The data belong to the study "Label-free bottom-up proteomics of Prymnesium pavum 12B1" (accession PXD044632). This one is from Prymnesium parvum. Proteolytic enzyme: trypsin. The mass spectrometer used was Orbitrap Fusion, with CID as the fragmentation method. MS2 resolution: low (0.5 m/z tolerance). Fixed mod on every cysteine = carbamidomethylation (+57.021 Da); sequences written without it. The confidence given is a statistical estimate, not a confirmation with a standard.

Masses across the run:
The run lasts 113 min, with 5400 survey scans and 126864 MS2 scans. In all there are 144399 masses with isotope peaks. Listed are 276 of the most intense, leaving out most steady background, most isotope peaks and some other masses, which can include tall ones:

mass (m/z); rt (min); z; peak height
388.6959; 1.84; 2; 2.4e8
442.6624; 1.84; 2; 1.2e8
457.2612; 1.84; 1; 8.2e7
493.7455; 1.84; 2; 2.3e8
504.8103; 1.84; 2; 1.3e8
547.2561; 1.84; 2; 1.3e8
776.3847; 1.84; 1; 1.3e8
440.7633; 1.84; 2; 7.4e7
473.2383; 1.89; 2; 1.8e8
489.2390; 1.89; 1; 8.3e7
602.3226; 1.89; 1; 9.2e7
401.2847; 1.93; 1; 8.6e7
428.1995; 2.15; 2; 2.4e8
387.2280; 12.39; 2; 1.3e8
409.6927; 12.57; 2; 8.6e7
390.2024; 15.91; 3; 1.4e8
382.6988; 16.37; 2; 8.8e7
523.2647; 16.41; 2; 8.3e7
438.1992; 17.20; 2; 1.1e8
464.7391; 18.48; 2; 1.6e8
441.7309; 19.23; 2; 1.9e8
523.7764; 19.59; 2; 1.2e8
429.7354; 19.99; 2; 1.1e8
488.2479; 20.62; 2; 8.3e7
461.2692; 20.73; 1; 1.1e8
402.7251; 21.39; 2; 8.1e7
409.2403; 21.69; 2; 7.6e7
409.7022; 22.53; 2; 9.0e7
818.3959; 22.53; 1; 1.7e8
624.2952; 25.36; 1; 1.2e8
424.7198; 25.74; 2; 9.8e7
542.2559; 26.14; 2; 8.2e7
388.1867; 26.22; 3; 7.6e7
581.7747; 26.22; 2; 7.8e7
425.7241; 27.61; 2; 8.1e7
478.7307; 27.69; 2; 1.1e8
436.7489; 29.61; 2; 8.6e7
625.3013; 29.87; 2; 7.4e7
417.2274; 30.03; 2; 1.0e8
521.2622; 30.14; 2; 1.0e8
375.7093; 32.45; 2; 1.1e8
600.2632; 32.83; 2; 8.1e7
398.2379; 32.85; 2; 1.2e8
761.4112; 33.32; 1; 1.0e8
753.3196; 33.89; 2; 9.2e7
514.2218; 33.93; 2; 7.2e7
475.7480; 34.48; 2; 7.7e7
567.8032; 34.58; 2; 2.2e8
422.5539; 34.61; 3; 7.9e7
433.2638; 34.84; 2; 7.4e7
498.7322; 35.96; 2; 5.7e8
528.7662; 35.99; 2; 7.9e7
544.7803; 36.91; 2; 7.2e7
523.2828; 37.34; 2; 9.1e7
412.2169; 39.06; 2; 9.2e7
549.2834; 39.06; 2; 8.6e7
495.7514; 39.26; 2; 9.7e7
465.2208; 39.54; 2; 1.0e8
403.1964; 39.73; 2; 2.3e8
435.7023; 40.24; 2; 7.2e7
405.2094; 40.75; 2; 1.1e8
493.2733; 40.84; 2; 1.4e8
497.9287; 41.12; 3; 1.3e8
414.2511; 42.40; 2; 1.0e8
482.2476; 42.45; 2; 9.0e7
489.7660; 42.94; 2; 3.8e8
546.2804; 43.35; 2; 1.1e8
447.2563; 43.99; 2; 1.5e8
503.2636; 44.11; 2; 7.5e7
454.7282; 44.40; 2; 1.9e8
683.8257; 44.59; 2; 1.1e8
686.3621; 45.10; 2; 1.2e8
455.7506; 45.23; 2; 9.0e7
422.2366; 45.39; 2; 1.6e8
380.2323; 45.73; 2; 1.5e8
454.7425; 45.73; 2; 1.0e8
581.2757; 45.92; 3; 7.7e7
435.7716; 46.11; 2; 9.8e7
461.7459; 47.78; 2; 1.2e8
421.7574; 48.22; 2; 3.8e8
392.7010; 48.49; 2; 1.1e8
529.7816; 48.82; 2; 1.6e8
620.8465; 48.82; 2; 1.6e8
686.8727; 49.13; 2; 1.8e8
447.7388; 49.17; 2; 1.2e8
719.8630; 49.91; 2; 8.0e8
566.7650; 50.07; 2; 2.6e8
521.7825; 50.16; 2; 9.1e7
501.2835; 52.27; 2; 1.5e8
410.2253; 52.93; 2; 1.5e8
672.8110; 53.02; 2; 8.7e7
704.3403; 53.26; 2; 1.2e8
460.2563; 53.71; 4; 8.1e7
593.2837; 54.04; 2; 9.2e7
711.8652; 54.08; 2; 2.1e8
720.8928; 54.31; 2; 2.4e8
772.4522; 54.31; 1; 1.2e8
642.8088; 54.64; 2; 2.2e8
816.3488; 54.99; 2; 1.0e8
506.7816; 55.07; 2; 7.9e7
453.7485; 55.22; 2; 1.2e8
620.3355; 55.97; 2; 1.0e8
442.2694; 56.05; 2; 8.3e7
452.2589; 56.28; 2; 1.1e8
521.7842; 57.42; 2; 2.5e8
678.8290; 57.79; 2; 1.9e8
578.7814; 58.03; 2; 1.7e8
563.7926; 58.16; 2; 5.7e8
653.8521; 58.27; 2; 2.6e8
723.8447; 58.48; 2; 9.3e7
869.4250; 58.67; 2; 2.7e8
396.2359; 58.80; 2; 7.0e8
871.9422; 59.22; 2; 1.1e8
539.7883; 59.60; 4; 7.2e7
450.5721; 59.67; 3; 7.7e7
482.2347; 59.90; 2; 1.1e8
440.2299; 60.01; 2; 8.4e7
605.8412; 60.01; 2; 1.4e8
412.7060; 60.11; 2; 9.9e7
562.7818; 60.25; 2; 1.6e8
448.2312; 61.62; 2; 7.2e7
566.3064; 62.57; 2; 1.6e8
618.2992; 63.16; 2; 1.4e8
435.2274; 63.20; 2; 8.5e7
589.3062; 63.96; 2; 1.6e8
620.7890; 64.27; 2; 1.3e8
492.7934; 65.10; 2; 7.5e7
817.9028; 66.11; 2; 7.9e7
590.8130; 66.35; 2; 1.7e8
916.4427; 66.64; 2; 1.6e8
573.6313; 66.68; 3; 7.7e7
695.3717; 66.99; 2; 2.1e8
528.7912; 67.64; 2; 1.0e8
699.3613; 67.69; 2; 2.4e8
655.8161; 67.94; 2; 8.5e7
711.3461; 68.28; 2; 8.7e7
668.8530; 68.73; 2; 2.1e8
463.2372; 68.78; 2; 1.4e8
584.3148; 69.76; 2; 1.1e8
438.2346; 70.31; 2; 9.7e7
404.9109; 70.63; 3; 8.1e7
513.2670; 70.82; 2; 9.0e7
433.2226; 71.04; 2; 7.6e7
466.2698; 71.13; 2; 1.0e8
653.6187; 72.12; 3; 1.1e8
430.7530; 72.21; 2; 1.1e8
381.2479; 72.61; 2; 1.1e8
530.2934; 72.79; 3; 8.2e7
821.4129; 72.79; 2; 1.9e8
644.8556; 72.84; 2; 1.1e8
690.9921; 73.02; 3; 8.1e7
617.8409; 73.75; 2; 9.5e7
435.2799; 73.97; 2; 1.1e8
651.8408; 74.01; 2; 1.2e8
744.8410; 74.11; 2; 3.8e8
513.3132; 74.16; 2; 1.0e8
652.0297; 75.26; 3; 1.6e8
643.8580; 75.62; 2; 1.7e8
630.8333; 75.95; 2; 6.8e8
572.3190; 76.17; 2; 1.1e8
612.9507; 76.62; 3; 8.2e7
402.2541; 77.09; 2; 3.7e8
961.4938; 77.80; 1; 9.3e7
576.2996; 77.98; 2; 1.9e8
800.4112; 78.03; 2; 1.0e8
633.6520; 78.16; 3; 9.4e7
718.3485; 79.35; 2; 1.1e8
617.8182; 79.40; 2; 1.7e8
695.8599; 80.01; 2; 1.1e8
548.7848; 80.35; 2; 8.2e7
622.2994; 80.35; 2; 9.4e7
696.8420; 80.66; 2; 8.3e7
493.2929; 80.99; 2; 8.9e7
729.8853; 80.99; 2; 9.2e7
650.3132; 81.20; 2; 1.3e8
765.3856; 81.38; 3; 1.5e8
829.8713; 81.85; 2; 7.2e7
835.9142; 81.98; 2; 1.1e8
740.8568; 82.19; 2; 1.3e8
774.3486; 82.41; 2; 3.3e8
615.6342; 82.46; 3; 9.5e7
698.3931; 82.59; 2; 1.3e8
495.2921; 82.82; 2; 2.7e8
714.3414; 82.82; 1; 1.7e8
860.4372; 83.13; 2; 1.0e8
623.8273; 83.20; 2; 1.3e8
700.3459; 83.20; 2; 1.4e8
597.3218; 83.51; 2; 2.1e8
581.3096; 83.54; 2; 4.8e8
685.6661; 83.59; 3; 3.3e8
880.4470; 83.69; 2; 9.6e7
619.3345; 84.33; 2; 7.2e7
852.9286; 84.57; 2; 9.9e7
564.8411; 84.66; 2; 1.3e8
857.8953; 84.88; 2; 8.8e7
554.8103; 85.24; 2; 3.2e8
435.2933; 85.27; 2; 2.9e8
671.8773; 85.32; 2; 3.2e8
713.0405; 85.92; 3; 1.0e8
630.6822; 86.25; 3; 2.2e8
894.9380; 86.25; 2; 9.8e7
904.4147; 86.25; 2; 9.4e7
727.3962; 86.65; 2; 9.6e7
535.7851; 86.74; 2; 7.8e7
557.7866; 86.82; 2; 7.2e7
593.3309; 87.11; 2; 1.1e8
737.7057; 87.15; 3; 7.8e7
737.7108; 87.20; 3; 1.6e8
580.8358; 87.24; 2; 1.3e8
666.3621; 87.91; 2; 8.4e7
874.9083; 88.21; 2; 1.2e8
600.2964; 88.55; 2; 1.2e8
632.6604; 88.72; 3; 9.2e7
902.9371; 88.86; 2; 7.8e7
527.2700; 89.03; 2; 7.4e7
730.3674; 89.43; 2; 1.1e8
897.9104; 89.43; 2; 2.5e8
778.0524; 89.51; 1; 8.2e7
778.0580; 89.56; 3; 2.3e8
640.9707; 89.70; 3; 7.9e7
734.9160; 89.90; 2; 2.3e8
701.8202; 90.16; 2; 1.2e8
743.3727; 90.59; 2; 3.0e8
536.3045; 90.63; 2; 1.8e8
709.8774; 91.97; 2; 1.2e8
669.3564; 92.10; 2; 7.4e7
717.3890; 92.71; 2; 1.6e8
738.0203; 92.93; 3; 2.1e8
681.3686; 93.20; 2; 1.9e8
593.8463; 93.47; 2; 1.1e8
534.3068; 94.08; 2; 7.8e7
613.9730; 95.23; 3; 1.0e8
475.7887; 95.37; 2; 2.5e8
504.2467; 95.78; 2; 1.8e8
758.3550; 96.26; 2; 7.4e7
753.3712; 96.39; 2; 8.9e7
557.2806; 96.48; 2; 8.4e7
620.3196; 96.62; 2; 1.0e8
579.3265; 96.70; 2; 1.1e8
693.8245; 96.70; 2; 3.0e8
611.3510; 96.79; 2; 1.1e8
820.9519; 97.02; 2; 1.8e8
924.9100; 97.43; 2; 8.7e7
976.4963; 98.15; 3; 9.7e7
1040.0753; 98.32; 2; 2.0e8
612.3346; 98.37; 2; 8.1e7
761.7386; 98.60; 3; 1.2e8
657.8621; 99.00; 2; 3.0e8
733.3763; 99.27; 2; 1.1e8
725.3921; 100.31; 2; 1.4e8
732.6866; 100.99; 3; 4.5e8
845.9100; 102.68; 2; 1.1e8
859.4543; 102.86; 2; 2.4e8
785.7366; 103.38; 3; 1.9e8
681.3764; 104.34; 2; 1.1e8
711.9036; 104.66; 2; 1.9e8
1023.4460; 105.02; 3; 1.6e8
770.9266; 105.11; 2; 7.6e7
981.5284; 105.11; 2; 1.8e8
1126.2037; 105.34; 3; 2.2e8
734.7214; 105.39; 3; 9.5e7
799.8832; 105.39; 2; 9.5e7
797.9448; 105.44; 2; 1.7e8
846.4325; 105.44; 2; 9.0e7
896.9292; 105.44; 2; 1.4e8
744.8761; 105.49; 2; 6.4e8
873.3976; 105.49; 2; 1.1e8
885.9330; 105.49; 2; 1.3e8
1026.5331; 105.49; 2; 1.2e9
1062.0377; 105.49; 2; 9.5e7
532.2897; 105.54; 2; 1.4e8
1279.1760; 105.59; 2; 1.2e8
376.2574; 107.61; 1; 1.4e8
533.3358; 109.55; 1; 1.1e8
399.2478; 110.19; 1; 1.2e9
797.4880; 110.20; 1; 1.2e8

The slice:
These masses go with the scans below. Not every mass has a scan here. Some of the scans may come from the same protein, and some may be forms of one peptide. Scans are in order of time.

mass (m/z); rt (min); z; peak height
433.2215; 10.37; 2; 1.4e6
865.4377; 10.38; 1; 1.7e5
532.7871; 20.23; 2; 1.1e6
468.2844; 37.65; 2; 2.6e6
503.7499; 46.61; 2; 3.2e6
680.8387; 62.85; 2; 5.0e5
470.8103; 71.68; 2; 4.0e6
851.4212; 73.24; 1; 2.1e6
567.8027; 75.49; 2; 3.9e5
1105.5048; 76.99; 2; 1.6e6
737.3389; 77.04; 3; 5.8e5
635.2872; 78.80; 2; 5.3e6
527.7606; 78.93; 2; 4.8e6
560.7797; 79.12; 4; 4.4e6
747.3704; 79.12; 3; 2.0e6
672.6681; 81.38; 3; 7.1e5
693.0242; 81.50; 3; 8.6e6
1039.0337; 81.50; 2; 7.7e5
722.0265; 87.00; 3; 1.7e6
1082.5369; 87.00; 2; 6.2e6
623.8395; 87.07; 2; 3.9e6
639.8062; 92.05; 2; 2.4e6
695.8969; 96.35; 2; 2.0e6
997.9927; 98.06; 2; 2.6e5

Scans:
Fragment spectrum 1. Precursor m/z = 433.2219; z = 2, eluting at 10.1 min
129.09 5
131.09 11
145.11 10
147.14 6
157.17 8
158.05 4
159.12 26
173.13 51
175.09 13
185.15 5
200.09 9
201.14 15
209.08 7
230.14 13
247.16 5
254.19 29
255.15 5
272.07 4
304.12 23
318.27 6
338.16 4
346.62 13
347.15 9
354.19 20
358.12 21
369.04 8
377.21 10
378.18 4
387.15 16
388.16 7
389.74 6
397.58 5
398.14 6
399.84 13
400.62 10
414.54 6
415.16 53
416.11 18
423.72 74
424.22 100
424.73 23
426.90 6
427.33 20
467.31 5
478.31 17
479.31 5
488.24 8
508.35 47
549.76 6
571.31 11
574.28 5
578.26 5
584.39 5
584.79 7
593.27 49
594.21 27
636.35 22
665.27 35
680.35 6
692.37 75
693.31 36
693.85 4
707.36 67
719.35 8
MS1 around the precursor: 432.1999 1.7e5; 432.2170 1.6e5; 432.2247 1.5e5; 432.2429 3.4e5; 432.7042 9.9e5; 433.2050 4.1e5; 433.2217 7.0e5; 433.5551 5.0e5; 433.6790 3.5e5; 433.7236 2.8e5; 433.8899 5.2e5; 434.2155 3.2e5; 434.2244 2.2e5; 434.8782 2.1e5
Top hit: SAAQPYTK - 0.99
Protein: Short-chain specific acyl-CoA dehydrogenase, mitochondrial (AB1Y20_011626, A0AB34IKB8)
What each peak is: 147.14 -> y_1, 508.35 -> y_4, 636.35 -> y_5, 707.36 -> y_6, 354.19 -> y_6 2+, 389.74 -> y_7 2+, 159.12 -> b_2, 230.14 -> b_3, 358.12 -> b_4, 719.35 -> b_7, 129.09 -> y_1-H2O, 131.09 -> a_2, 424.22 -> parent-H2O 2+

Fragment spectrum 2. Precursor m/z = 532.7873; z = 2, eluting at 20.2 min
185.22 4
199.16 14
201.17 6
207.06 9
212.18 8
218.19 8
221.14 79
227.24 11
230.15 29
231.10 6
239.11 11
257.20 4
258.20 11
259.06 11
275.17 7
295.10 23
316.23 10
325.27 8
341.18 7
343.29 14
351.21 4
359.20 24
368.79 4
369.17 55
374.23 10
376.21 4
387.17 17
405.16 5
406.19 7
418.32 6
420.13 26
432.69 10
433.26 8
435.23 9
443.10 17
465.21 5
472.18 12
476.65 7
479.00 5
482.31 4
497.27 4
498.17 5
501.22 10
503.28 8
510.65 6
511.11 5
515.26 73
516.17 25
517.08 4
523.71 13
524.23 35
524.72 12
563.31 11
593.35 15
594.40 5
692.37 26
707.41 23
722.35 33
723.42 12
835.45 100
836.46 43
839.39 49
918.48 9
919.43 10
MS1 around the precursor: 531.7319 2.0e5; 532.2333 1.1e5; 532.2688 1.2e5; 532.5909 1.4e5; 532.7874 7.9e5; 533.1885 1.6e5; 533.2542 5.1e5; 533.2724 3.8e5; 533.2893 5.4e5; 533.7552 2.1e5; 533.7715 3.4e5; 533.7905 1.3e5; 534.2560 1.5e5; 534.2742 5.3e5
Top hit: TKLEQNGFK - 0.99
Protein: ABC transporter domain-containing protein (AB1Y20_005877, A0AB34J0P1)
What each peak is: 351.21 -> y_3, 465.21 -> y_4, 593.35 -> y_5, 722.35 -> y_6, 835.45 -> y_7, 418.32 -> y_7 2+, 482.31 -> y_8 2+, 230.15 -> b_2, 343.29 -> b_3, 472.18 -> b_4, 918.48 -> b_8, 212.18 -> b_2-H2O, 325.27 -> b_3-H2O, 524.23 -> parent-H2O 2+, 594.40 -> y_5 isotope, 723.42 -> y_6 isotope, 836.46 -> y_7 isotope

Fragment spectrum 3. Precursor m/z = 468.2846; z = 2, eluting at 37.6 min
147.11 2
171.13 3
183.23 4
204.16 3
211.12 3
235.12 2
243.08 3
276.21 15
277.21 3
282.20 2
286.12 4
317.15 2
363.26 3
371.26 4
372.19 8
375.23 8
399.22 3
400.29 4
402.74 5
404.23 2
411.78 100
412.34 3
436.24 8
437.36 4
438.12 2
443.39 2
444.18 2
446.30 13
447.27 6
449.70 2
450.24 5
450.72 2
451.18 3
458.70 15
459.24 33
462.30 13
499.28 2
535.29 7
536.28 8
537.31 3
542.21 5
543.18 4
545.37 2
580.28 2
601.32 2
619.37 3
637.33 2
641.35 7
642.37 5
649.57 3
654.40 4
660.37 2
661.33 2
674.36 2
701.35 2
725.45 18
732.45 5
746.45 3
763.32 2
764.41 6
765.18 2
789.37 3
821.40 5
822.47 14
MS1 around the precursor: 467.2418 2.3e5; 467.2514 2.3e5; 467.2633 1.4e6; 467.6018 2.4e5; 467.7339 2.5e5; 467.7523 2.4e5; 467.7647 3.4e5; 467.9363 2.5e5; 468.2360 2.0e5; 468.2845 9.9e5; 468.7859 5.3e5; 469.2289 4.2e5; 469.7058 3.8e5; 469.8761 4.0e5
Top hit: IPASHLLGK - 0.99
Protein: Short-chain specific acyl-CoA dehydrogenase, mitochondrial (AB1Y20_011626, A0AB34IKB8)
What each peak is: 147.11 -> y_1, 204.16 -> y_2, 654.40 -> y_6, 725.45 -> y_7, 822.47 -> y_8, 411.78 -> y_8 2+, 211.12 -> b_2, 282.20 -> b_3, 619.37 -> b_6, 732.45 -> b_7, 789.37 -> b_8, 183.23 -> a_2, 459.24 -> parent-H2O 2+

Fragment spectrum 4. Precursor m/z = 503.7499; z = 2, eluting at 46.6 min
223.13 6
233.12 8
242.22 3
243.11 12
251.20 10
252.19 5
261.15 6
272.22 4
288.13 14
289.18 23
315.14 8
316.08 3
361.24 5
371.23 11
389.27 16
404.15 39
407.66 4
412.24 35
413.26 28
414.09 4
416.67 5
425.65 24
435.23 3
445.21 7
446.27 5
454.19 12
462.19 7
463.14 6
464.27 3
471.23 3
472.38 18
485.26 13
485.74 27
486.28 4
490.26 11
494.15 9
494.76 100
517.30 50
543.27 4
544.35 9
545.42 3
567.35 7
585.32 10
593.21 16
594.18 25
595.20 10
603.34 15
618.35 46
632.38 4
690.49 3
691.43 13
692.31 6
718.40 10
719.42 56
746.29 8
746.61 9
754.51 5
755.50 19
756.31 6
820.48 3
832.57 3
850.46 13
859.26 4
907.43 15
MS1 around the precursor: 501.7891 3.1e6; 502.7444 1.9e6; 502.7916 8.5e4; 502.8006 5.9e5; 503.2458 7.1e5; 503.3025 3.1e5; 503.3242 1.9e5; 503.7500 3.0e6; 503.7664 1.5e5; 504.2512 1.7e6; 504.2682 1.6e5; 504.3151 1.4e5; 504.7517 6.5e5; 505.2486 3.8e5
Top hit: VGMTTLDGGR - 0.99
Protein: Short-chain specific acyl-CoA dehydrogenase, mitochondrial (AB1Y20_011626, A0AB34IKB8)
What each peak is: 289.18 -> y_3, 404.15 -> y_4, 517.30 -> y_5, 618.35 -> y_6, 719.42 -> y_7, 850.46 -> y_8, 425.65 -> y_8 2+, 907.43 -> y_9, 454.19 -> y_9 2+, 288.13 -> b_3, 389.27 -> b_4, 490.26 -> b_5, 603.34 -> b_6, 718.40 -> b_7, 272.22 -> y_3-NH3, 371.23 -> b_4-H2O, 585.32 -> b_6-H2O, 361.24 -> a_4, 494.76 -> parent-H2O 2+

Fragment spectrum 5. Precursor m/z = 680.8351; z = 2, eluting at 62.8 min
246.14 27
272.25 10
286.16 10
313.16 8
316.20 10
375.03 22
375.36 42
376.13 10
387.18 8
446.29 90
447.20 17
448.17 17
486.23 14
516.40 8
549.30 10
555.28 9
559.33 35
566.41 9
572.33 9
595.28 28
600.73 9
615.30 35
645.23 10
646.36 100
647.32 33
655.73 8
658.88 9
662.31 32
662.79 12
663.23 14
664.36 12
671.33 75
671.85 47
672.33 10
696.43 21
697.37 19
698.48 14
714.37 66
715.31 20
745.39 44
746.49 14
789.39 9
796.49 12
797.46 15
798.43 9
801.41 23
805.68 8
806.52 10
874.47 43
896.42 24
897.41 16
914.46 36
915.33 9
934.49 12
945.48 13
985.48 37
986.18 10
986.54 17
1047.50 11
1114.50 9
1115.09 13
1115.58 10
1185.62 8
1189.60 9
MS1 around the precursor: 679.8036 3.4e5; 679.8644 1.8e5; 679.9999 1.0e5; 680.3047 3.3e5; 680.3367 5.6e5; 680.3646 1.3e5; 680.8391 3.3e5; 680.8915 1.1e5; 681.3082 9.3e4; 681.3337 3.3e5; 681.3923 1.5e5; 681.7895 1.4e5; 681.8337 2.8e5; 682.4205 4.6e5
Top hit: TASDAAEPTTGALR - 0.35
Protein: DNA-directed DNA polymerase (AB1Y20_014666, A0AB34ICY3), if the peptide is right
What each peak is: 375.36 -> b_4, 446.29 -> b_5, 646.36 -> b_7, 945.48 -> b_10, 671.85 -> parent-H2O 2+, 447.20 -> b_5 isotope, 647.32 -> b_7 isotope

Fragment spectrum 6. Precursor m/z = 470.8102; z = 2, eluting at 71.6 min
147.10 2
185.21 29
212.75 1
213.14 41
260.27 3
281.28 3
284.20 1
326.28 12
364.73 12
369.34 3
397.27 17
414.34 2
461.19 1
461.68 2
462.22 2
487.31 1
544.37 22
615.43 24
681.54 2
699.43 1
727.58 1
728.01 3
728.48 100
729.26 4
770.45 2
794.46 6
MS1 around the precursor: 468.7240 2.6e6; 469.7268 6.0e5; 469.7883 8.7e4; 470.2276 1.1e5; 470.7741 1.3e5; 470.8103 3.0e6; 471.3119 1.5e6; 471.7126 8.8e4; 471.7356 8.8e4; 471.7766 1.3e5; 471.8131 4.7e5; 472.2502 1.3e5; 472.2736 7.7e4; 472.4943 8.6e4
Top hit: LVIAGQVLK - 0.99
Protein: Short-chain specific acyl-CoA dehydrogenase, mitochondrial (AB1Y20_011626, A0AB34IKB8)
What each peak is: 147.10 -> y_1, 260.27 -> y_2, 544.37 -> y_5, 615.43 -> y_6, 728.48 -> y_7, 364.73 -> y_7 2+, 213.14 -> b_2, 326.28 -> b_3, 397.27 -> b_4, 794.46 -> b_8, 185.21 -> a_2, 369.34 -> a_4

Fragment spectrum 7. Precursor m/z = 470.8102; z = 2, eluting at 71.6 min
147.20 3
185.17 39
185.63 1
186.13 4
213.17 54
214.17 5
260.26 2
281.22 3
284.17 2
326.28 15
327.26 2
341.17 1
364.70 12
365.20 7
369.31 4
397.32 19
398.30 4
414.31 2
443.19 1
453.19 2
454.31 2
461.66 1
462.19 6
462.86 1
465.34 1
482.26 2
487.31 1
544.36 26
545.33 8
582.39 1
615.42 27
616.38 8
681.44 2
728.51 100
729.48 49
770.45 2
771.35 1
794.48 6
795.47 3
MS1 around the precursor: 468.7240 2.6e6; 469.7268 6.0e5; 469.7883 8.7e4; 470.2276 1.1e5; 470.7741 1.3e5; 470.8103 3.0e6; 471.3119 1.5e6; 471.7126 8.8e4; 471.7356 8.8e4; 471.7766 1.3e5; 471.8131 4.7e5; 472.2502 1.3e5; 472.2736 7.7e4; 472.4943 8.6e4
Same precursor as scan 6 and at about the same time. Shared peaks include scan 6's b_4, b_8, y_1, y_2, y_5, y_6, y_7 and y_7 2+.
Top hit: LVIAGQVLK - 0.99
Protein: Short-chain specific acyl-CoA dehydrogenase, mitochondrial (AB1Y20_011626, A0AB34IKB8)
What each peak is: 147.20 -> y_1, 260.26 -> y_2, 544.36 -> y_5, 615.42 -> y_6, 728.51 -> y_7, 364.70 -> y_7 2+, 213.17 -> b_2, 326.28 -> b_3, 397.32 -> b_4, 454.31 -> b_5, 582.39 -> b_6, 681.44 -> b_7, 794.48 -> b_8, 185.17 -> a_2, 369.31 -> a_4, 398.30 -> b_4 isotope, 545.33 -> y_5 isotope, 616.38 -> y_6 isotope, 729.48 -> y_7 isotope, 795.47 -> b_8 isotope

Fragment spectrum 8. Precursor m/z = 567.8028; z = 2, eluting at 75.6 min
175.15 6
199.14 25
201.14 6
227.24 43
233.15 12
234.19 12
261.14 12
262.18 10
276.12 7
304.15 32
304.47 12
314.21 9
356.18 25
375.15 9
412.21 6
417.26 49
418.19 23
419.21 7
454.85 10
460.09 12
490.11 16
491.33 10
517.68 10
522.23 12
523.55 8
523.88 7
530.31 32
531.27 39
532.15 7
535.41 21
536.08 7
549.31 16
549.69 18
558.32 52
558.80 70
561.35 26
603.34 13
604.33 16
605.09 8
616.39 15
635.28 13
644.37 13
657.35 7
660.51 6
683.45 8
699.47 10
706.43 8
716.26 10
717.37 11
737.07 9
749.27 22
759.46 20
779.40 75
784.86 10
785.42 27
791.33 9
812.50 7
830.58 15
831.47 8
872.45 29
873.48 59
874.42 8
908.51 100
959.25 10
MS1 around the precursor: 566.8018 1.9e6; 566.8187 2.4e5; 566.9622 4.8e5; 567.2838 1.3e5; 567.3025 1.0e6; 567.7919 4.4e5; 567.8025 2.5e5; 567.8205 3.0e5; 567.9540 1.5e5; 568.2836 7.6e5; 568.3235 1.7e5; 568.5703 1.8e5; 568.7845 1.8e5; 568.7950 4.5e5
Top hit: none found

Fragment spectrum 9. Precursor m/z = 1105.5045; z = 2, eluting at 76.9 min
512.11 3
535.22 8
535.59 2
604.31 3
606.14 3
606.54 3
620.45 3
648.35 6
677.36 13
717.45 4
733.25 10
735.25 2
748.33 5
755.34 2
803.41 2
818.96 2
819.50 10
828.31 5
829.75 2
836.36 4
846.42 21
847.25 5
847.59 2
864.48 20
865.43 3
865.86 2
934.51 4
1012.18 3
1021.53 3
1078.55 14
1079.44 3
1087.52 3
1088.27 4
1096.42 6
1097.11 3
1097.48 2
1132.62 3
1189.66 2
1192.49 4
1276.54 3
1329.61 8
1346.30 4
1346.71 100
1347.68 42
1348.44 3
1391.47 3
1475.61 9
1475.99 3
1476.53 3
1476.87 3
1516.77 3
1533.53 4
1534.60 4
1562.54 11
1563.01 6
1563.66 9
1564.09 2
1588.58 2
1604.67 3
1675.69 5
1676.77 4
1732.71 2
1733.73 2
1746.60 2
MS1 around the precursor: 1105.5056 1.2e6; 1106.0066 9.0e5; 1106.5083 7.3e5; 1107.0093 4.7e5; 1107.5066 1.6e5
Top hit: LGCFGLSEPGNGSDAAAASTTAR - 0.99
Protein: Short-chain specific acyl-CoA dehydrogenase, mitochondrial (AB1Y20_011626, A0AB34IKB8)
What each peak is: 606.14 -> y_6, 677.36 -> y_7, 748.33 -> y_8, 819.50 -> y_9, 934.51 -> y_10, 1021.53 -> y_11, 1078.55 -> y_12, 1192.49 -> y_13, 1346.71 -> y_15, 1475.61 -> y_16, 1562.54 -> y_17, 1732.71 -> y_19, 648.35 -> b_6, 735.25 -> b_7, 864.48 -> b_8, 1132.62 -> b_11, 1189.66 -> b_12, 1276.54 -> b_13, 1391.47 -> b_14, 1533.53 -> b_16, 1604.67 -> b_17, 1329.61 -> y_15-NH3, 717.45 -> b_7-H2O, 846.42 -> b_8-H2O, 836.36 -> a_8, 847.25 -> b_8-H2O isotope, 865.43 -> b_8 isotope, 1079.44 -> y_12 isotope, 1347.68 -> y_15 isotope, 1534.60 -> b_16 isotope, 1733.73 -> y_19 isotope

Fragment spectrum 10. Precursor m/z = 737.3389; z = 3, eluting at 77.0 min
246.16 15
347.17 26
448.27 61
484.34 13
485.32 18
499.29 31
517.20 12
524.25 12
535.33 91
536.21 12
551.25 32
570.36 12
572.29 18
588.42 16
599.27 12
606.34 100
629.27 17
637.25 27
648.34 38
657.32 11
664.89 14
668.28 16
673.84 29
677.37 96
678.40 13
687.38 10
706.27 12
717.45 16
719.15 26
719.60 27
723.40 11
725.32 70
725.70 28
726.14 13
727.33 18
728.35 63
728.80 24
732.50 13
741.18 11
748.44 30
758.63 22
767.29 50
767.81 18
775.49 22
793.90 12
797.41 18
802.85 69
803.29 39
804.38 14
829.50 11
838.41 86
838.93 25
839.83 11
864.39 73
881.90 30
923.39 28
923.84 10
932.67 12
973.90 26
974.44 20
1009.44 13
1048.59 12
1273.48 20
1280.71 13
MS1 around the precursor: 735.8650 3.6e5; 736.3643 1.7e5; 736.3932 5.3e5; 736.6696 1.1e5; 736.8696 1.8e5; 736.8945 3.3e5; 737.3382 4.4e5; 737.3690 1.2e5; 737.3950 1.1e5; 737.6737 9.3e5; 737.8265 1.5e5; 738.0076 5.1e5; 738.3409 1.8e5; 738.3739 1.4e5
Same neutral mass as scan 9, in a different charge state and at about the same time. Recurring here: scan 9's b_6, b_8, y_6, y_7 and y_8.
Top hit: LGCFGLSEPGNGSDAAAASTTAR - 0.90
Protein: Short-chain specific acyl-CoA dehydrogenase, mitochondrial (AB1Y20_011626, A0AB34IKB8)
What each peak is: 246.16 -> y_2, 347.17 -> y_3, 448.27 -> y_4, 535.33 -> y_5, 606.34 -> y_6, 677.37 -> y_7, 748.44 -> y_8, 673.84 -> y_15 2+, 648.34 -> b_6, 864.39 -> b_8, 767.29 -> b_16 2+, 802.85 -> b_17 2+, 881.90 -> b_19 2+, 932.67 -> b_20 2+, 717.45 -> b_7-H2O, 687.38 -> b_14-H2O 2+, 793.90 -> b_17-H2O 2+, 923.39 -> b_20-H2O 2+, 973.90 -> b_21-H2O 2+, 1009.44 -> b_22-H2O 2+, 517.20 -> b_5-H2O or y_5-H2O, 829.50 -> b_18-H2O 2+ or y_18-H2O 2+, 838.41 -> y_18 2+ or b_18 2+, 536.21 -> y_5 isotope, 678.40 -> y_7 isotope

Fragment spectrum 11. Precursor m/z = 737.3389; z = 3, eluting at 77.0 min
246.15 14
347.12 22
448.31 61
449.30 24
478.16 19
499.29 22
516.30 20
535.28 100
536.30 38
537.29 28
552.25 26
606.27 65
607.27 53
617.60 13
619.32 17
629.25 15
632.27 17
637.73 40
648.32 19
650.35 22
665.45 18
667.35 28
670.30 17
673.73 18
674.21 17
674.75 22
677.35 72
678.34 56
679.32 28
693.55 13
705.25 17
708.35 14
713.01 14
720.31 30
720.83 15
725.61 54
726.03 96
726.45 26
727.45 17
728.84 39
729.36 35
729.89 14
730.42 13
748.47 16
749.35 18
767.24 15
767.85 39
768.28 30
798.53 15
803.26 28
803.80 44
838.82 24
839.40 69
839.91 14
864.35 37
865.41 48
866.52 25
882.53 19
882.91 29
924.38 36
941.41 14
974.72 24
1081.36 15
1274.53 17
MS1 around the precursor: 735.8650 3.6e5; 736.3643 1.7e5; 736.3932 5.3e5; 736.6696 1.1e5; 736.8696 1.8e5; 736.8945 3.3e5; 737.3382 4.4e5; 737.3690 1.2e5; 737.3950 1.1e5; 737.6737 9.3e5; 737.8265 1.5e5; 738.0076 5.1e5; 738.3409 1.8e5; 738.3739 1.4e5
Same precursor as scan 10 and at about the same time. The peaks in common include that scan's y_2, y_3, y_4, y_5, y_6, y_7, y_8 and y_15 2+.
Top hit: LGCFGLSEPGNGSDAAAASTTAR - 0.90
Protein: Short-chain specific acyl-CoA dehydrogenase, mitochondrial (AB1Y20_011626, A0AB34IKB8)
What each peak is: 246.15 -> y_2, 347.12 -> y_3, 448.31 -> y_4, 535.28 -> y_5, 606.27 -> y_6, 677.35 -> y_7, 748.47 -> y_8, 673.73 -> y_15 2+, 478.16 -> b_4, 648.32 -> b_6, 864.35 -> b_8, 767.24 -> b_16 2+, 838.82 -> y_18 2+ or b_18 2+, 449.30 -> y_4 isotope, 536.30 -> y_5 isotope

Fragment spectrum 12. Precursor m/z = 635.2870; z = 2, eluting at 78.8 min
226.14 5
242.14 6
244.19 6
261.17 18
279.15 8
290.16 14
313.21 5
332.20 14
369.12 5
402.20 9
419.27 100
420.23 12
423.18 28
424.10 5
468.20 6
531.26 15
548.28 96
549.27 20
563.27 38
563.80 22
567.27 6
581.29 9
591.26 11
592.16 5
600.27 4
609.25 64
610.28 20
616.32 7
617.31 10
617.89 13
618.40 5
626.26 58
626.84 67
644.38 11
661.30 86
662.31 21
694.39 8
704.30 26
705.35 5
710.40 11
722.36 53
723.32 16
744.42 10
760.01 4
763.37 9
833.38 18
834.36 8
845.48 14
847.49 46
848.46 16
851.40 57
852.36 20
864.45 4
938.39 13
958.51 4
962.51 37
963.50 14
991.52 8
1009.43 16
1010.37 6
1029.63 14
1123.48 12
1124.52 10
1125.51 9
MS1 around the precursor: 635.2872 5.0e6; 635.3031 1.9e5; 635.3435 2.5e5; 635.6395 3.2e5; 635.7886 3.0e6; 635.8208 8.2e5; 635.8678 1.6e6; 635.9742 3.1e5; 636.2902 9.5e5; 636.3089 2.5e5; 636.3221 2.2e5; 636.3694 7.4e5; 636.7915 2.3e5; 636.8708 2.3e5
Top hit: GSYDWLESANK - 0.99
Protein: ABC transporter domain-containing protein (AB1Y20_005877, A0AB34J0P1)
What each peak is: 261.17 -> y_2, 332.20 -> y_3, 419.27 -> y_4, 548.28 -> y_5, 661.30 -> y_6, 847.49 -> y_7, 962.51 -> y_8, 1125.51 -> y_9, 563.27 -> y_9 2+, 423.18 -> b_4, 609.25 -> b_5, 722.36 -> b_6, 851.40 -> b_7, 938.39 -> b_8, 1009.43 -> b_9, 1123.48 -> b_10, 244.19 -> y_2-NH3, 402.20 -> y_4-NH3, 531.26 -> y_5-NH3, 644.38 -> y_6-NH3, 290.16 -> b_3-H2O, 591.26 -> b_5-H2O, 704.30 -> b_6-H2O, 833.38 -> b_7-H2O, 991.52 -> b_9-H2O, 581.29 -> a_5, 694.39 -> a_6, 626.26 -> parent-H2O 2+, 420.23 -> y_4 isotope, 424.10 -> b_4 isotope, 549.27 -> y_5 isotope, 592.16 -> b_5-H2O isotope, 610.28 -> b_5 isotope, 662.31 -> y_6 isotope, 723.32 -> b_6 isotope, 848.46 -> y_7 isotope, 852.36 -> b_7 isotope, 963.50 -> y_8 isotope, 1010.37 -> b_9 isotope, 1124.52 -> b_10 isotope

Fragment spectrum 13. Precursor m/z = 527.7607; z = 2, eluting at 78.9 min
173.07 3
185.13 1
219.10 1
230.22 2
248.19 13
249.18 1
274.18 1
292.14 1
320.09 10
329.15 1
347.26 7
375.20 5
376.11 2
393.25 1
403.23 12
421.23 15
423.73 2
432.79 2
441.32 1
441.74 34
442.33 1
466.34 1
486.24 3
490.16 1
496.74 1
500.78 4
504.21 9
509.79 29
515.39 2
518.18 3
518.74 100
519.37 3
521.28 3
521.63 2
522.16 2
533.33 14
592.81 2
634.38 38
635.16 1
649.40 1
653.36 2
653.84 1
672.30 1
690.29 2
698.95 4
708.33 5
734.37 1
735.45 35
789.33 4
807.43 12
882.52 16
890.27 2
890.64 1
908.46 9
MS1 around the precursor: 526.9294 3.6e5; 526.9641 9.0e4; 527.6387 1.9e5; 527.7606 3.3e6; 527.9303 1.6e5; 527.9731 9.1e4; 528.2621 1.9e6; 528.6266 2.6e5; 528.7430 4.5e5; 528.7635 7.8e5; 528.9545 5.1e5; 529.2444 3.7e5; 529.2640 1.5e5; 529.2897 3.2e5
Top hit: GDFTTWVTK - 0.99
Protein: ABC transporter domain-containing protein (AB1Y20_005877, A0AB34J0P1)
What each peak is: 248.19 -> y_2, 347.26 -> y_3, 533.33 -> y_4, 634.38 -> y_5, 735.45 -> y_6, 882.52 -> y_7, 441.74 -> y_7 2+, 173.07 -> b_2, 320.09 -> b_3, 421.23 -> b_4, 708.33 -> b_6, 807.43 -> b_7, 908.46 -> b_8, 432.79 -> y_7-H2O 2+, 403.23 -> b_4-H2O, 504.21 -> b_5-H2O, 690.29 -> b_6-H2O, 789.33 -> b_7-H2O, 518.74 -> parent-H2O 2+

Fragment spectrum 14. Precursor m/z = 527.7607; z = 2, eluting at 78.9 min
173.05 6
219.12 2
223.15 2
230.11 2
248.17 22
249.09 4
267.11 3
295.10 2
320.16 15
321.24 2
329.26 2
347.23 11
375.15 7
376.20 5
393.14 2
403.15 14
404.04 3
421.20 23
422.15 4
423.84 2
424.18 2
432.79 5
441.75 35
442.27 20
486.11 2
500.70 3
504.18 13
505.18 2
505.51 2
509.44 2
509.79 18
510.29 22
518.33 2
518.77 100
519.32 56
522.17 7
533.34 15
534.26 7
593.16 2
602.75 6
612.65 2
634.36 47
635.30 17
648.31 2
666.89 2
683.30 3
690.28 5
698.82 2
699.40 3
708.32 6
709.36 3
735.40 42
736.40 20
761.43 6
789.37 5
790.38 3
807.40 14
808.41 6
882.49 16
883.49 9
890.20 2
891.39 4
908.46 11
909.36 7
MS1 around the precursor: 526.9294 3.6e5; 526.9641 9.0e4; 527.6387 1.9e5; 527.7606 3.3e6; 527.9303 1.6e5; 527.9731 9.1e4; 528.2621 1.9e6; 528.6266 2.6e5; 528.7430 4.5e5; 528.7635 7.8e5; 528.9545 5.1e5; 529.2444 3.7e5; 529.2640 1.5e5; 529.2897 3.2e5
The same precursor as scan 13 and at about the same time. The peaks in common include that scan's b_8, y_2, y_3, y_4, y_5, y_6, y_7 and y_7 2+.
Top hit: GDFTTWVTK - 0.99
Protein: ABC transporter domain-containing protein (AB1Y20_005877, A0AB34J0P1)
What each peak is: 248.17 -> y_2, 347.23 -> y_3, 533.34 -> y_4, 634.36 -> y_5, 735.40 -> y_6, 882.49 -> y_7, 441.75 -> y_7 2+, 173.05 -> b_2, 320.16 -> b_3, 421.20 -> b_4, 522.17 -> b_5, 708.32 -> b_6, 807.40 -> b_7, 908.46 -> b_8, 329.26 -> y_3-H2O, 403.15 -> b_4-H2O, 504.18 -> b_5-H2O, 690.28 -> b_6-H2O, 789.37 -> b_7-H2O, 518.77 -> parent-H2O 2+, 404.04 -> b_4-H2O isotope, 422.15 -> b_4 isotope, 505.18 -> b_5-H2O isotope, 534.26 -> y_4 isotope, 635.30 -> y_5 isotope, 709.36 -> b_6 isotope, 736.40 -> y_6 isotope, 790.38 -> b_7-H2O isotope, 808.41 -> b_7 isotope, 883.49 -> y_7 isotope, 909.36 -> b_8 isotope

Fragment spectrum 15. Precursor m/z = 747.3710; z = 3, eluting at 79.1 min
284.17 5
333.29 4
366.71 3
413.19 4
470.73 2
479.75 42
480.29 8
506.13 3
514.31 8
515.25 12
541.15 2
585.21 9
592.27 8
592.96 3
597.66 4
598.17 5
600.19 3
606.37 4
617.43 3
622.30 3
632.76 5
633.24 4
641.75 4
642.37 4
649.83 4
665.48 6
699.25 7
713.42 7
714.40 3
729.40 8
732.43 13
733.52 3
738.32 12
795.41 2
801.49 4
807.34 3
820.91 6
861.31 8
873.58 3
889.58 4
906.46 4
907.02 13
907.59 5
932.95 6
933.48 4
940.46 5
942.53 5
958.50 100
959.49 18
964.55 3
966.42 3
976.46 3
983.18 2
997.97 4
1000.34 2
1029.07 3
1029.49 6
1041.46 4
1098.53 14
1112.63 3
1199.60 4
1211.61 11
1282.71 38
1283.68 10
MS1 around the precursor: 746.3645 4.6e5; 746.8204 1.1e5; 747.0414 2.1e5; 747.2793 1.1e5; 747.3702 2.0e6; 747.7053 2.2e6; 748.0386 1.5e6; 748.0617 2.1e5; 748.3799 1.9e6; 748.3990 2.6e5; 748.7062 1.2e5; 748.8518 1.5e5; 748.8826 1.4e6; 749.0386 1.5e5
Top hit: FVESHLNDVGLAPEFATHTR - 0.99
Protein: ABC transporter domain-containing protein (AB1Y20_005877, A0AB34J0P1)
What each peak is: 413.19 -> y_3, 514.31 -> y_4, 585.21 -> y_5, 732.43 -> y_6, 366.71 -> y_6 2+, 861.31 -> y_7, 958.50 -> y_8, 479.75 -> y_8 2+, 1029.49 -> y_9, 515.25 -> y_9 2+, 1199.60 -> y_11, 649.83 -> y_12 2+, 820.91 -> y_15 2+, 889.58 -> y_16 2+, 932.95 -> y_17 2+, 713.42 -> b_6, 942.53 -> b_8, 1041.46 -> b_9, 1098.53 -> b_10, 1211.61 -> b_11, 606.37 -> b_11 2+, 1282.71 -> b_12, 983.18 -> b_18 2+, 940.46 -> y_8-H2O, 733.52 -> y_6 isotope, 959.49 -> y_8 isotope, 1283.68 -> b_12 isotope

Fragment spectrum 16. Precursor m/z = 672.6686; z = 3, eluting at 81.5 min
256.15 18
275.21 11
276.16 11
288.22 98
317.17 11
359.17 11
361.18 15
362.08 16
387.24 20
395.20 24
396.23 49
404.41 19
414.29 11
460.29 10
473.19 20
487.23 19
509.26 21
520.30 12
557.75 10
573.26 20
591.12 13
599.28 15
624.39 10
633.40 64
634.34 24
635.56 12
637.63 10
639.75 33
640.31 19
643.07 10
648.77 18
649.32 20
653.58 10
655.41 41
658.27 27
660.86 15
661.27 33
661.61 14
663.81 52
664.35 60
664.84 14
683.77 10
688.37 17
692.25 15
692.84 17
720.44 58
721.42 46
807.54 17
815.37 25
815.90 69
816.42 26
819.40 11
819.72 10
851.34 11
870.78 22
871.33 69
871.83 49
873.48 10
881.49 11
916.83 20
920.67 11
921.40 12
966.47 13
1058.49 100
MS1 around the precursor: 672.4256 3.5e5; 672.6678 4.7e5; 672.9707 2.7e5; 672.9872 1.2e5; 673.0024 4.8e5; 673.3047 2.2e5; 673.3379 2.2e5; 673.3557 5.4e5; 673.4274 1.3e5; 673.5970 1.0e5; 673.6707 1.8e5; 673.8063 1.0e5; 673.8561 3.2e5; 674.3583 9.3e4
Top hit: SPAMPAHSGPYTVSPLFTR - 0.99
Protein: Amino acid transporter transmembrane domain-containing protein (AB1Y20_003601, A0AB34J850)
What each peak is: 276.16 -> y_2, 633.40 -> y_5, 720.44 -> y_6, 819.40 -> y_7, 920.67 -> y_8, 591.12 -> y_10 2+, 815.90 -> y_15 2+, 916.83 -> y_17 2+, 256.15 -> b_3, 387.24 -> b_4, 599.28 -> b_12 2+, 648.77 -> b_13 2+, 871.33 -> b_17 2+, 921.40 -> b_18 2+, 692.25 -> b_7 or b_14 2+, 634.34 -> y_5 isotope

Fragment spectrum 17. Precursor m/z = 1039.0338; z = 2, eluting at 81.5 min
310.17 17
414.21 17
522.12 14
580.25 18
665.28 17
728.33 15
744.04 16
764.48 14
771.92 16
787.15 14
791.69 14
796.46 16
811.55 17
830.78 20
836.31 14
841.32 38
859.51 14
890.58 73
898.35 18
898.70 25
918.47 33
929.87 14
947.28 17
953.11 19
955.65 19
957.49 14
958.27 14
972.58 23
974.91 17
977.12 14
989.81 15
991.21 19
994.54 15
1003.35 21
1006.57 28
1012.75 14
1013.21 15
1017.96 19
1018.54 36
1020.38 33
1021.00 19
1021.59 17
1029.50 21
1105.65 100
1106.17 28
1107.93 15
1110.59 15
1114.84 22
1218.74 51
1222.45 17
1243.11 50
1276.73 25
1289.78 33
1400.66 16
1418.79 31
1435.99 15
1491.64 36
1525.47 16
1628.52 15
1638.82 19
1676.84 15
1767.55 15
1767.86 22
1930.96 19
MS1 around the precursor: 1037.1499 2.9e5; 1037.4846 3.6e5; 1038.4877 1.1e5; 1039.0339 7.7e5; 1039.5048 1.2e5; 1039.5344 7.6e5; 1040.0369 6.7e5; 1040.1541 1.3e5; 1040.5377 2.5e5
Top hit: LSAEEEEAISKPIQIEYK - 0.99
Protein: ABC transporter domain-containing protein (AB1Y20_005877, A0AB34J0P1)
What each peak is: 310.17 -> y_2, 890.58 -> y_7, 1018.54 -> y_8, 1105.65 -> y_9, 1218.74 -> y_10, 1289.78 -> y_11, 1418.79 -> y_12, 1676.84 -> y_14, 859.51 -> b_8, 972.58 -> b_9, 1638.82 -> b_15, 1767.86 -> b_16, 1930.96 -> b_17, 841.32 -> b_8-H2O

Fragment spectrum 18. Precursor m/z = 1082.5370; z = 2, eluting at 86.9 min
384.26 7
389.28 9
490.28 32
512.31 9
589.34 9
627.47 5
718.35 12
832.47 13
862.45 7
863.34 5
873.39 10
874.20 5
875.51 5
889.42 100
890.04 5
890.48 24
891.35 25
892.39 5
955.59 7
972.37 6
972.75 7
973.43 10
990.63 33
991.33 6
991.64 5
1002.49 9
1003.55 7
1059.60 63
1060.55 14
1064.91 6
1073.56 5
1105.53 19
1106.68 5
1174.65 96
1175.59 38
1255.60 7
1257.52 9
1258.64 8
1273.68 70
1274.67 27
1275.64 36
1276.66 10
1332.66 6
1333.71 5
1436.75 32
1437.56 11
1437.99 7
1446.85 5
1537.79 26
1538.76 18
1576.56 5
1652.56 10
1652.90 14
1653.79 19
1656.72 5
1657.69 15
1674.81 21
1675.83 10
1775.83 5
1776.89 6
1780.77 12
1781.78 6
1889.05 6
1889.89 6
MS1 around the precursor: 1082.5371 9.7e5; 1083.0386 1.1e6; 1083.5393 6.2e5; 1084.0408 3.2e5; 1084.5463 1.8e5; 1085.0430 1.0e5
Top hit: LAAQQDTYVDGLGNEVTLEK - 0.99
Protein: ABC transporter domain-containing protein (AB1Y20_005877, A0AB34J0P1)
What each peak is: 389.28 -> y_3, 490.28 -> y_4, 589.34 -> y_5, 718.35 -> y_6, 832.47 -> y_7, 889.42 -> y_8, 1002.49 -> y_9, 1059.60 -> y_10, 1174.65 -> y_11, 1273.68 -> y_12, 1436.75 -> y_13, 1537.79 -> y_14, 1652.90 -> y_15, 1780.77 -> y_16, 384.26 -> b_4, 512.31 -> b_5, 627.47 -> b_6, 891.35 -> b_8, 1105.53 -> b_10, 1275.64 -> b_12, 1332.66 -> b_13, 1446.85 -> b_14, 1674.81 -> b_16, 1775.83 -> b_17, 1889.05 -> b_18, 1255.60 -> y_12-H2O, 873.39 -> b_8-H2O, 972.37 -> b_9-H2O, 973.43 -> b_9-NH3, 1257.52 -> b_12-H2O, 1656.72 -> b_16-H2O, 1657.69 -> b_16-NH3, 990.63 -> y_18 2+ or b_9, 1073.56 -> parent-H2O 2+, 874.20 -> b_8-H2O isotope, 892.39 -> b_8 isotope, 1003.55 -> y_9 isotope, 1060.55 -> y_10 isotope, 1106.68 -> b_10 isotope, 1175.59 -> y_11 isotope, 1274.67 -> y_12 isotope, 1276.66 -> b_12 isotope, 1333.71 -> b_13 isotope, 1437.56 -> y_13 isotope, 1538.76 -> y_14 isotope, 1675.83 -> b_16 isotope, 1776.89 -> b_17 isotope, 1781.78 -> y_16 isotope, 1889.89 -> b_18 isotope

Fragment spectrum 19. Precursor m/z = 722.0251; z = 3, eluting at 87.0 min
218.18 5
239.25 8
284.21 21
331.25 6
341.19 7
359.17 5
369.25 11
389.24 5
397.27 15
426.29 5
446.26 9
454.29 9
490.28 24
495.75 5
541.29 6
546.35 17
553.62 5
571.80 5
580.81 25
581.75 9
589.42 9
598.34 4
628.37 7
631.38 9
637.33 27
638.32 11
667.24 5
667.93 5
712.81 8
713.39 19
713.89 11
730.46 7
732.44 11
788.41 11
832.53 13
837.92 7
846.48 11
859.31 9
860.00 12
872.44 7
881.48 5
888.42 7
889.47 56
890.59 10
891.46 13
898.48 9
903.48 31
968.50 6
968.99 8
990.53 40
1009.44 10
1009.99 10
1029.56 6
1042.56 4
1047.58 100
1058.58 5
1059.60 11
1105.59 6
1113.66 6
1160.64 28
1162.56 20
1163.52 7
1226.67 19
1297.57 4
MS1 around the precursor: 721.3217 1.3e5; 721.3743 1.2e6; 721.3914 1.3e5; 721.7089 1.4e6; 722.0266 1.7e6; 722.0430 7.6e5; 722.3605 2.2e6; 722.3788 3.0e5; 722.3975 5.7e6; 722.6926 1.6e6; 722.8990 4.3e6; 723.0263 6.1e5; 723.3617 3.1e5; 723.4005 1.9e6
The same neutral mass as scan 18, in a different charge state and at about the same time. Shared peaks include scan 18's b_8, b_10, y_3, y_4, y_5, y_7, y_8 and y_10.
Top hit: LAAQQDTYVDGLGNEVTLEK - 0.99
Protein: ABC transporter domain-containing protein (AB1Y20_005877, A0AB34J0P1)
What each peak is: 389.24 -> y_3, 490.28 -> y_4, 589.42 -> y_5, 832.53 -> y_7, 889.47 -> y_8, 1059.60 -> y_10, 637.33 -> y_12 2+, 891.46 -> b_8, 446.26 -> b_8 2+, 1105.59 -> b_10, 1162.56 -> b_11, 788.41 -> b_15 2+, 837.92 -> b_16 2+, 888.42 -> b_17 2+, 1009.44 -> b_19 2+, 872.44 -> y_8-NH3, 1042.56 -> y_10-NH3, 628.37 -> y_12-H2O 2+, 990.53 -> b_9 or y_18 2+, 890.59 -> y_8 isotope, 1163.52 -> b_11 isotope

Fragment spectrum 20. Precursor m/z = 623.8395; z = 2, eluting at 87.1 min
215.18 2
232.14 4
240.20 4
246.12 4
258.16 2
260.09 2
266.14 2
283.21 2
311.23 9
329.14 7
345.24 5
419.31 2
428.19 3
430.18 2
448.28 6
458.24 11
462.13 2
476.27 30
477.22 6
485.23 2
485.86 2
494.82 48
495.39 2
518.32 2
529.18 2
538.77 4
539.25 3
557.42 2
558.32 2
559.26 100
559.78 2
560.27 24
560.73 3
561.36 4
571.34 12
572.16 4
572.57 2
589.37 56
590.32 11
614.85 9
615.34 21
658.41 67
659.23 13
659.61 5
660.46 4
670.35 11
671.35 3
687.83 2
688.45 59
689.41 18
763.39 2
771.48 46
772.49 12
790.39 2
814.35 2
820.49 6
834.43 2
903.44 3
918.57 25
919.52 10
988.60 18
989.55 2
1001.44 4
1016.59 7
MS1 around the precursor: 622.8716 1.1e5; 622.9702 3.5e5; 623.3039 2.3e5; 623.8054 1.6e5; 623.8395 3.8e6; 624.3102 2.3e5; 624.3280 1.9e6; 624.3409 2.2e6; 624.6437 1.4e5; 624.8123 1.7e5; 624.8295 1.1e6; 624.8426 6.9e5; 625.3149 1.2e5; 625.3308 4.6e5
Top hit: GLSAFIVPTDAR - 0.99
Protein: Short-chain specific acyl-CoA dehydrogenase, mitochondrial (AB1Y20_011626, A0AB34IKB8)
What each peak is: 246.12 -> y_2, 559.26 -> y_5, 658.41 -> y_6, 771.48 -> y_7, 918.57 -> y_8, 495.39 -> y_9 2+, 258.16 -> b_3, 329.14 -> b_4, 476.27 -> b_5, 589.37 -> b_6, 688.45 -> b_7, 1001.44 -> b_10, 240.20 -> b_3-H2O, 311.23 -> b_4-H2O, 458.24 -> b_5-H2O, 571.34 -> b_6-H2O, 670.35 -> b_7-H2O, 448.28 -> a_5, 614.85 -> parent-H2O 2+, 477.22 -> b_5 isotope, 572.16 -> b_6-H2O isotope, 590.32 -> b_6 isotope, 659.23 -> y_6 isotope, 671.35 -> b_7-H2O isotope, 689.41 -> b_7 isotope, 772.49 -> y_7 isotope, 919.52 -> y_8 isotope

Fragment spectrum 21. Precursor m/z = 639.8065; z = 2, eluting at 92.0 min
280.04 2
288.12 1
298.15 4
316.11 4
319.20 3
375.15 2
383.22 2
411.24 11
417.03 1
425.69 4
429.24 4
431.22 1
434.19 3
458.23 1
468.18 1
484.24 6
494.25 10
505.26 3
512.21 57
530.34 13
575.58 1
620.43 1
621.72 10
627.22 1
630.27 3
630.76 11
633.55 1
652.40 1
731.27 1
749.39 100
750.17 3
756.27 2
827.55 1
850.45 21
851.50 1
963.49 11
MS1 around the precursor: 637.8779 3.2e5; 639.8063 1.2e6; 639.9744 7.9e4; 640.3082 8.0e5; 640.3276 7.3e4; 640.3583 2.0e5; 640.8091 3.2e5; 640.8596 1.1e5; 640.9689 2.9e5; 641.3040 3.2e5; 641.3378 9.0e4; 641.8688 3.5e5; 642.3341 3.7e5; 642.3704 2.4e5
Top hit: EWLTPFADGSR - 0.99
Protein: Short-chain specific acyl-CoA dehydrogenase, mitochondrial (AB1Y20_011626, A0AB34IKB8)
What each peak is: 319.20 -> y_3, 434.19 -> y_4, 505.26 -> y_5, 749.39 -> y_7, 850.45 -> y_8, 425.69 -> y_8 2+, 963.49 -> y_9, 316.11 -> b_2, 429.24 -> b_3, 530.34 -> b_4, 298.15 -> b_2-H2O, 411.24 -> b_3-H2O, 512.21 -> b_4-H2O, 630.76 -> parent-H2O 2+, 851.50 -> y_8 isotope

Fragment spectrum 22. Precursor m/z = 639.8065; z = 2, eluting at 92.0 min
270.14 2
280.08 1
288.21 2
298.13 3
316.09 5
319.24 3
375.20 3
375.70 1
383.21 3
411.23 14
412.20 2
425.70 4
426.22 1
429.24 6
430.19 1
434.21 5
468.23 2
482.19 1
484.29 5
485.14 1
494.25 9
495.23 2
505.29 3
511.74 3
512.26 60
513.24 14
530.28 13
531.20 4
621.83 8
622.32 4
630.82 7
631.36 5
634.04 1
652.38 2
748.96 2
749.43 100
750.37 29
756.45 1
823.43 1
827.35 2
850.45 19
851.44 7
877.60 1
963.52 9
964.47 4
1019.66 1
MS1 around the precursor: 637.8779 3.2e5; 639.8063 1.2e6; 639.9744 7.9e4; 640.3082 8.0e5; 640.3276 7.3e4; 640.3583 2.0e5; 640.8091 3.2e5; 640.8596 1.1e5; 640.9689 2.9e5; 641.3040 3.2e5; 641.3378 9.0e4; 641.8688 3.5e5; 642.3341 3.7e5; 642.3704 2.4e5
Same precursor as scan 21 and at about the same time. Recurring here: scan 21's b_4, y_3, y_4, y_5, y_7, y_8, y_8 2+ and y_9.
Top hit: EWLTPFADGSR - 0.99
Protein: Short-chain specific acyl-CoA dehydrogenase, mitochondrial (AB1Y20_011626, A0AB34IKB8)
What each peak is: 319.24 -> y_3, 434.21 -> y_4, 505.29 -> y_5, 749.43 -> y_7, 375.20 -> y_7 2+, 850.45 -> y_8, 425.70 -> y_8 2+, 963.52 -> y_9, 316.09 -> b_2, 429.24 -> b_3, 530.28 -> b_4, 298.13 -> b_2-H2O, 411.23 -> b_3-H2O, 512.26 -> b_4-H2O, 756.45 -> b_6-H2O, 630.82 -> parent-H2O 2+, 430.19 -> b_3 isotope, 513.24 -> b_4-H2O isotope, 531.20 -> b_4 isotope, 750.37 -> y_7 isotope, 851.44 -> y_8 isotope, 964.47 -> y_9 isotope

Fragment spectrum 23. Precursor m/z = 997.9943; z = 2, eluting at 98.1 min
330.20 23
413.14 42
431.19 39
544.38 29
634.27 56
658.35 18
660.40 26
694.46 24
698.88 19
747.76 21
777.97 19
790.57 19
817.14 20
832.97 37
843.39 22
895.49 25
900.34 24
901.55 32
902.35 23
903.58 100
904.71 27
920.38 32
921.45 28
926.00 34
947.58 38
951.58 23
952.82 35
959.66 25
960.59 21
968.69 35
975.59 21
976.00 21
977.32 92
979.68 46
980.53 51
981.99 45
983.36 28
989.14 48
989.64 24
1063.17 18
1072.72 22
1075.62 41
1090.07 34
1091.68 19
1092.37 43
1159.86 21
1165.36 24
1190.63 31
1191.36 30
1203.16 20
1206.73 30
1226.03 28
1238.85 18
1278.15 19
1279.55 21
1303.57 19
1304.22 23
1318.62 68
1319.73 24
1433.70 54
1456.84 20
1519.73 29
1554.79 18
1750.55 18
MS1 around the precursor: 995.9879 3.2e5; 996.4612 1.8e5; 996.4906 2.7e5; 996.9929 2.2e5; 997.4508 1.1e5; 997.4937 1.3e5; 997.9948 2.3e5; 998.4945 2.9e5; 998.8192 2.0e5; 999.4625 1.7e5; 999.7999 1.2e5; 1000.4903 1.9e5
Top hit: unidentified

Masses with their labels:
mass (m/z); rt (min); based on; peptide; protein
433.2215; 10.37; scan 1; SAAQPYTK; Short-chain specific acyl-CoA dehydrogenase, mitochondrial (A0AB34IKB8)
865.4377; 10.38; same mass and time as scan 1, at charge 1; SAAQPYTK; Short-chain specific acyl-CoA dehydrogenase, mitochondrial (A0AB34IKB8)
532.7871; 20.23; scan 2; TKLEQNGFK; ABC transporter domain-containing protein (A0AB34J0P1)
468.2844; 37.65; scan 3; IPASHLLGK; Short-chain specific acyl-CoA dehydrogenase, mitochondrial (A0AB34IKB8)
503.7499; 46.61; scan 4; VGMTTLDGGR; Short-chain specific acyl-CoA dehydrogenase, mitochondrial (A0AB34IKB8)
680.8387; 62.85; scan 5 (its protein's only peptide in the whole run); TASDAAEPTTGALR (only a guess); DNA-directed DNA polymerase (A0AB34ICY3), if the peptide is right (rests on one peptide)
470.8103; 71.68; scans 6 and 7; LVIAGQVLK; Short-chain specific acyl-CoA dehydrogenase, mitochondrial (A0AB34IKB8)
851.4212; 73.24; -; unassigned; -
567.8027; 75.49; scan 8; unassigned; -
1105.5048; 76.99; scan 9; LGCFGLSEPGNGSDAAAASTTAR; Short-chain specific acyl-CoA dehydrogenase, mitochondrial (A0AB34IKB8)
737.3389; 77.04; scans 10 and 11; LGCFGLSEPGNGSDAAAASTTAR; Short-chain specific acyl-CoA dehydrogenase, mitochondrial (A0AB34IKB8)
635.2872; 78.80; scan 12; GSYDWLESANK; ABC transporter domain-containing protein (A0AB34J0P1)
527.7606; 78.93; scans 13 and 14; GDFTTWVTK; ABC transporter domain-containing protein (A0AB34J0P1)
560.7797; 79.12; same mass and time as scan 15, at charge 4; FVESHLNDVGLAPEFATHTR; ABC transporter domain-containing protein (A0AB34J0P1)
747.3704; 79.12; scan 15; FVESHLNDVGLAPEFATHTR; ABC transporter domain-containing protein (A0AB34J0P1)
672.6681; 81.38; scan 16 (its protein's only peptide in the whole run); SPAMPAHSGPYTVSPLFTR; Amino acid transporter transmembrane domain-containing protein (A0AB34J850) (rests on one peptide)
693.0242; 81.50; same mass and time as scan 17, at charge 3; LSAEEEEAISKPIQIEYK; ABC transporter domain-containing protein (A0AB34J0P1)
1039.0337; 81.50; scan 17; LSAEEEEAISKPIQIEYK; ABC transporter domain-containing protein (A0AB34J0P1)
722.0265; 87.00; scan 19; LAAQQDTYVDGLGNEVTLEK; ABC transporter domain-containing protein (A0AB34J0P1)
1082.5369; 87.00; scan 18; LAAQQDTYVDGLGNEVTLEK; ABC transporter domain-containing protein (A0AB34J0P1)
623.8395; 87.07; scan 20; GLSAFIVPTDAR; Short-chain specific acyl-CoA dehydrogenase, mitochondrial (A0AB34IKB8)
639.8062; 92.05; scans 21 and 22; EWLTPFADGSR; Short-chain specific acyl-CoA dehydrogenase, mitochondrial (A0AB34IKB8)
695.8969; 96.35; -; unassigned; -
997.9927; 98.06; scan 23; unassigned; -

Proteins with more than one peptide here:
- Scans 1, 3, 4, 6, 7, 9, 10, 11, 20, 21 and 22: 7 peptides of Short-chain specific acyl-CoA dehydrogenase, mitochondrial (AB1Y20_011626, A0AB34IKB8). These scans cover residues 137-170, 208-219, 247-255, 262-271, 335-342 and 399-407 of its 411 residues.
- Scans 2, 12, 13, 14, 15, 17, 18 and 19: 6 peptides of ABC transporter domain-containing protein (AB1Y20_005877, A0AB34J0P1). These scans cover residues 772-789, 826-843, 868-887, 969-979 and 984-1003 of its 1047 residues.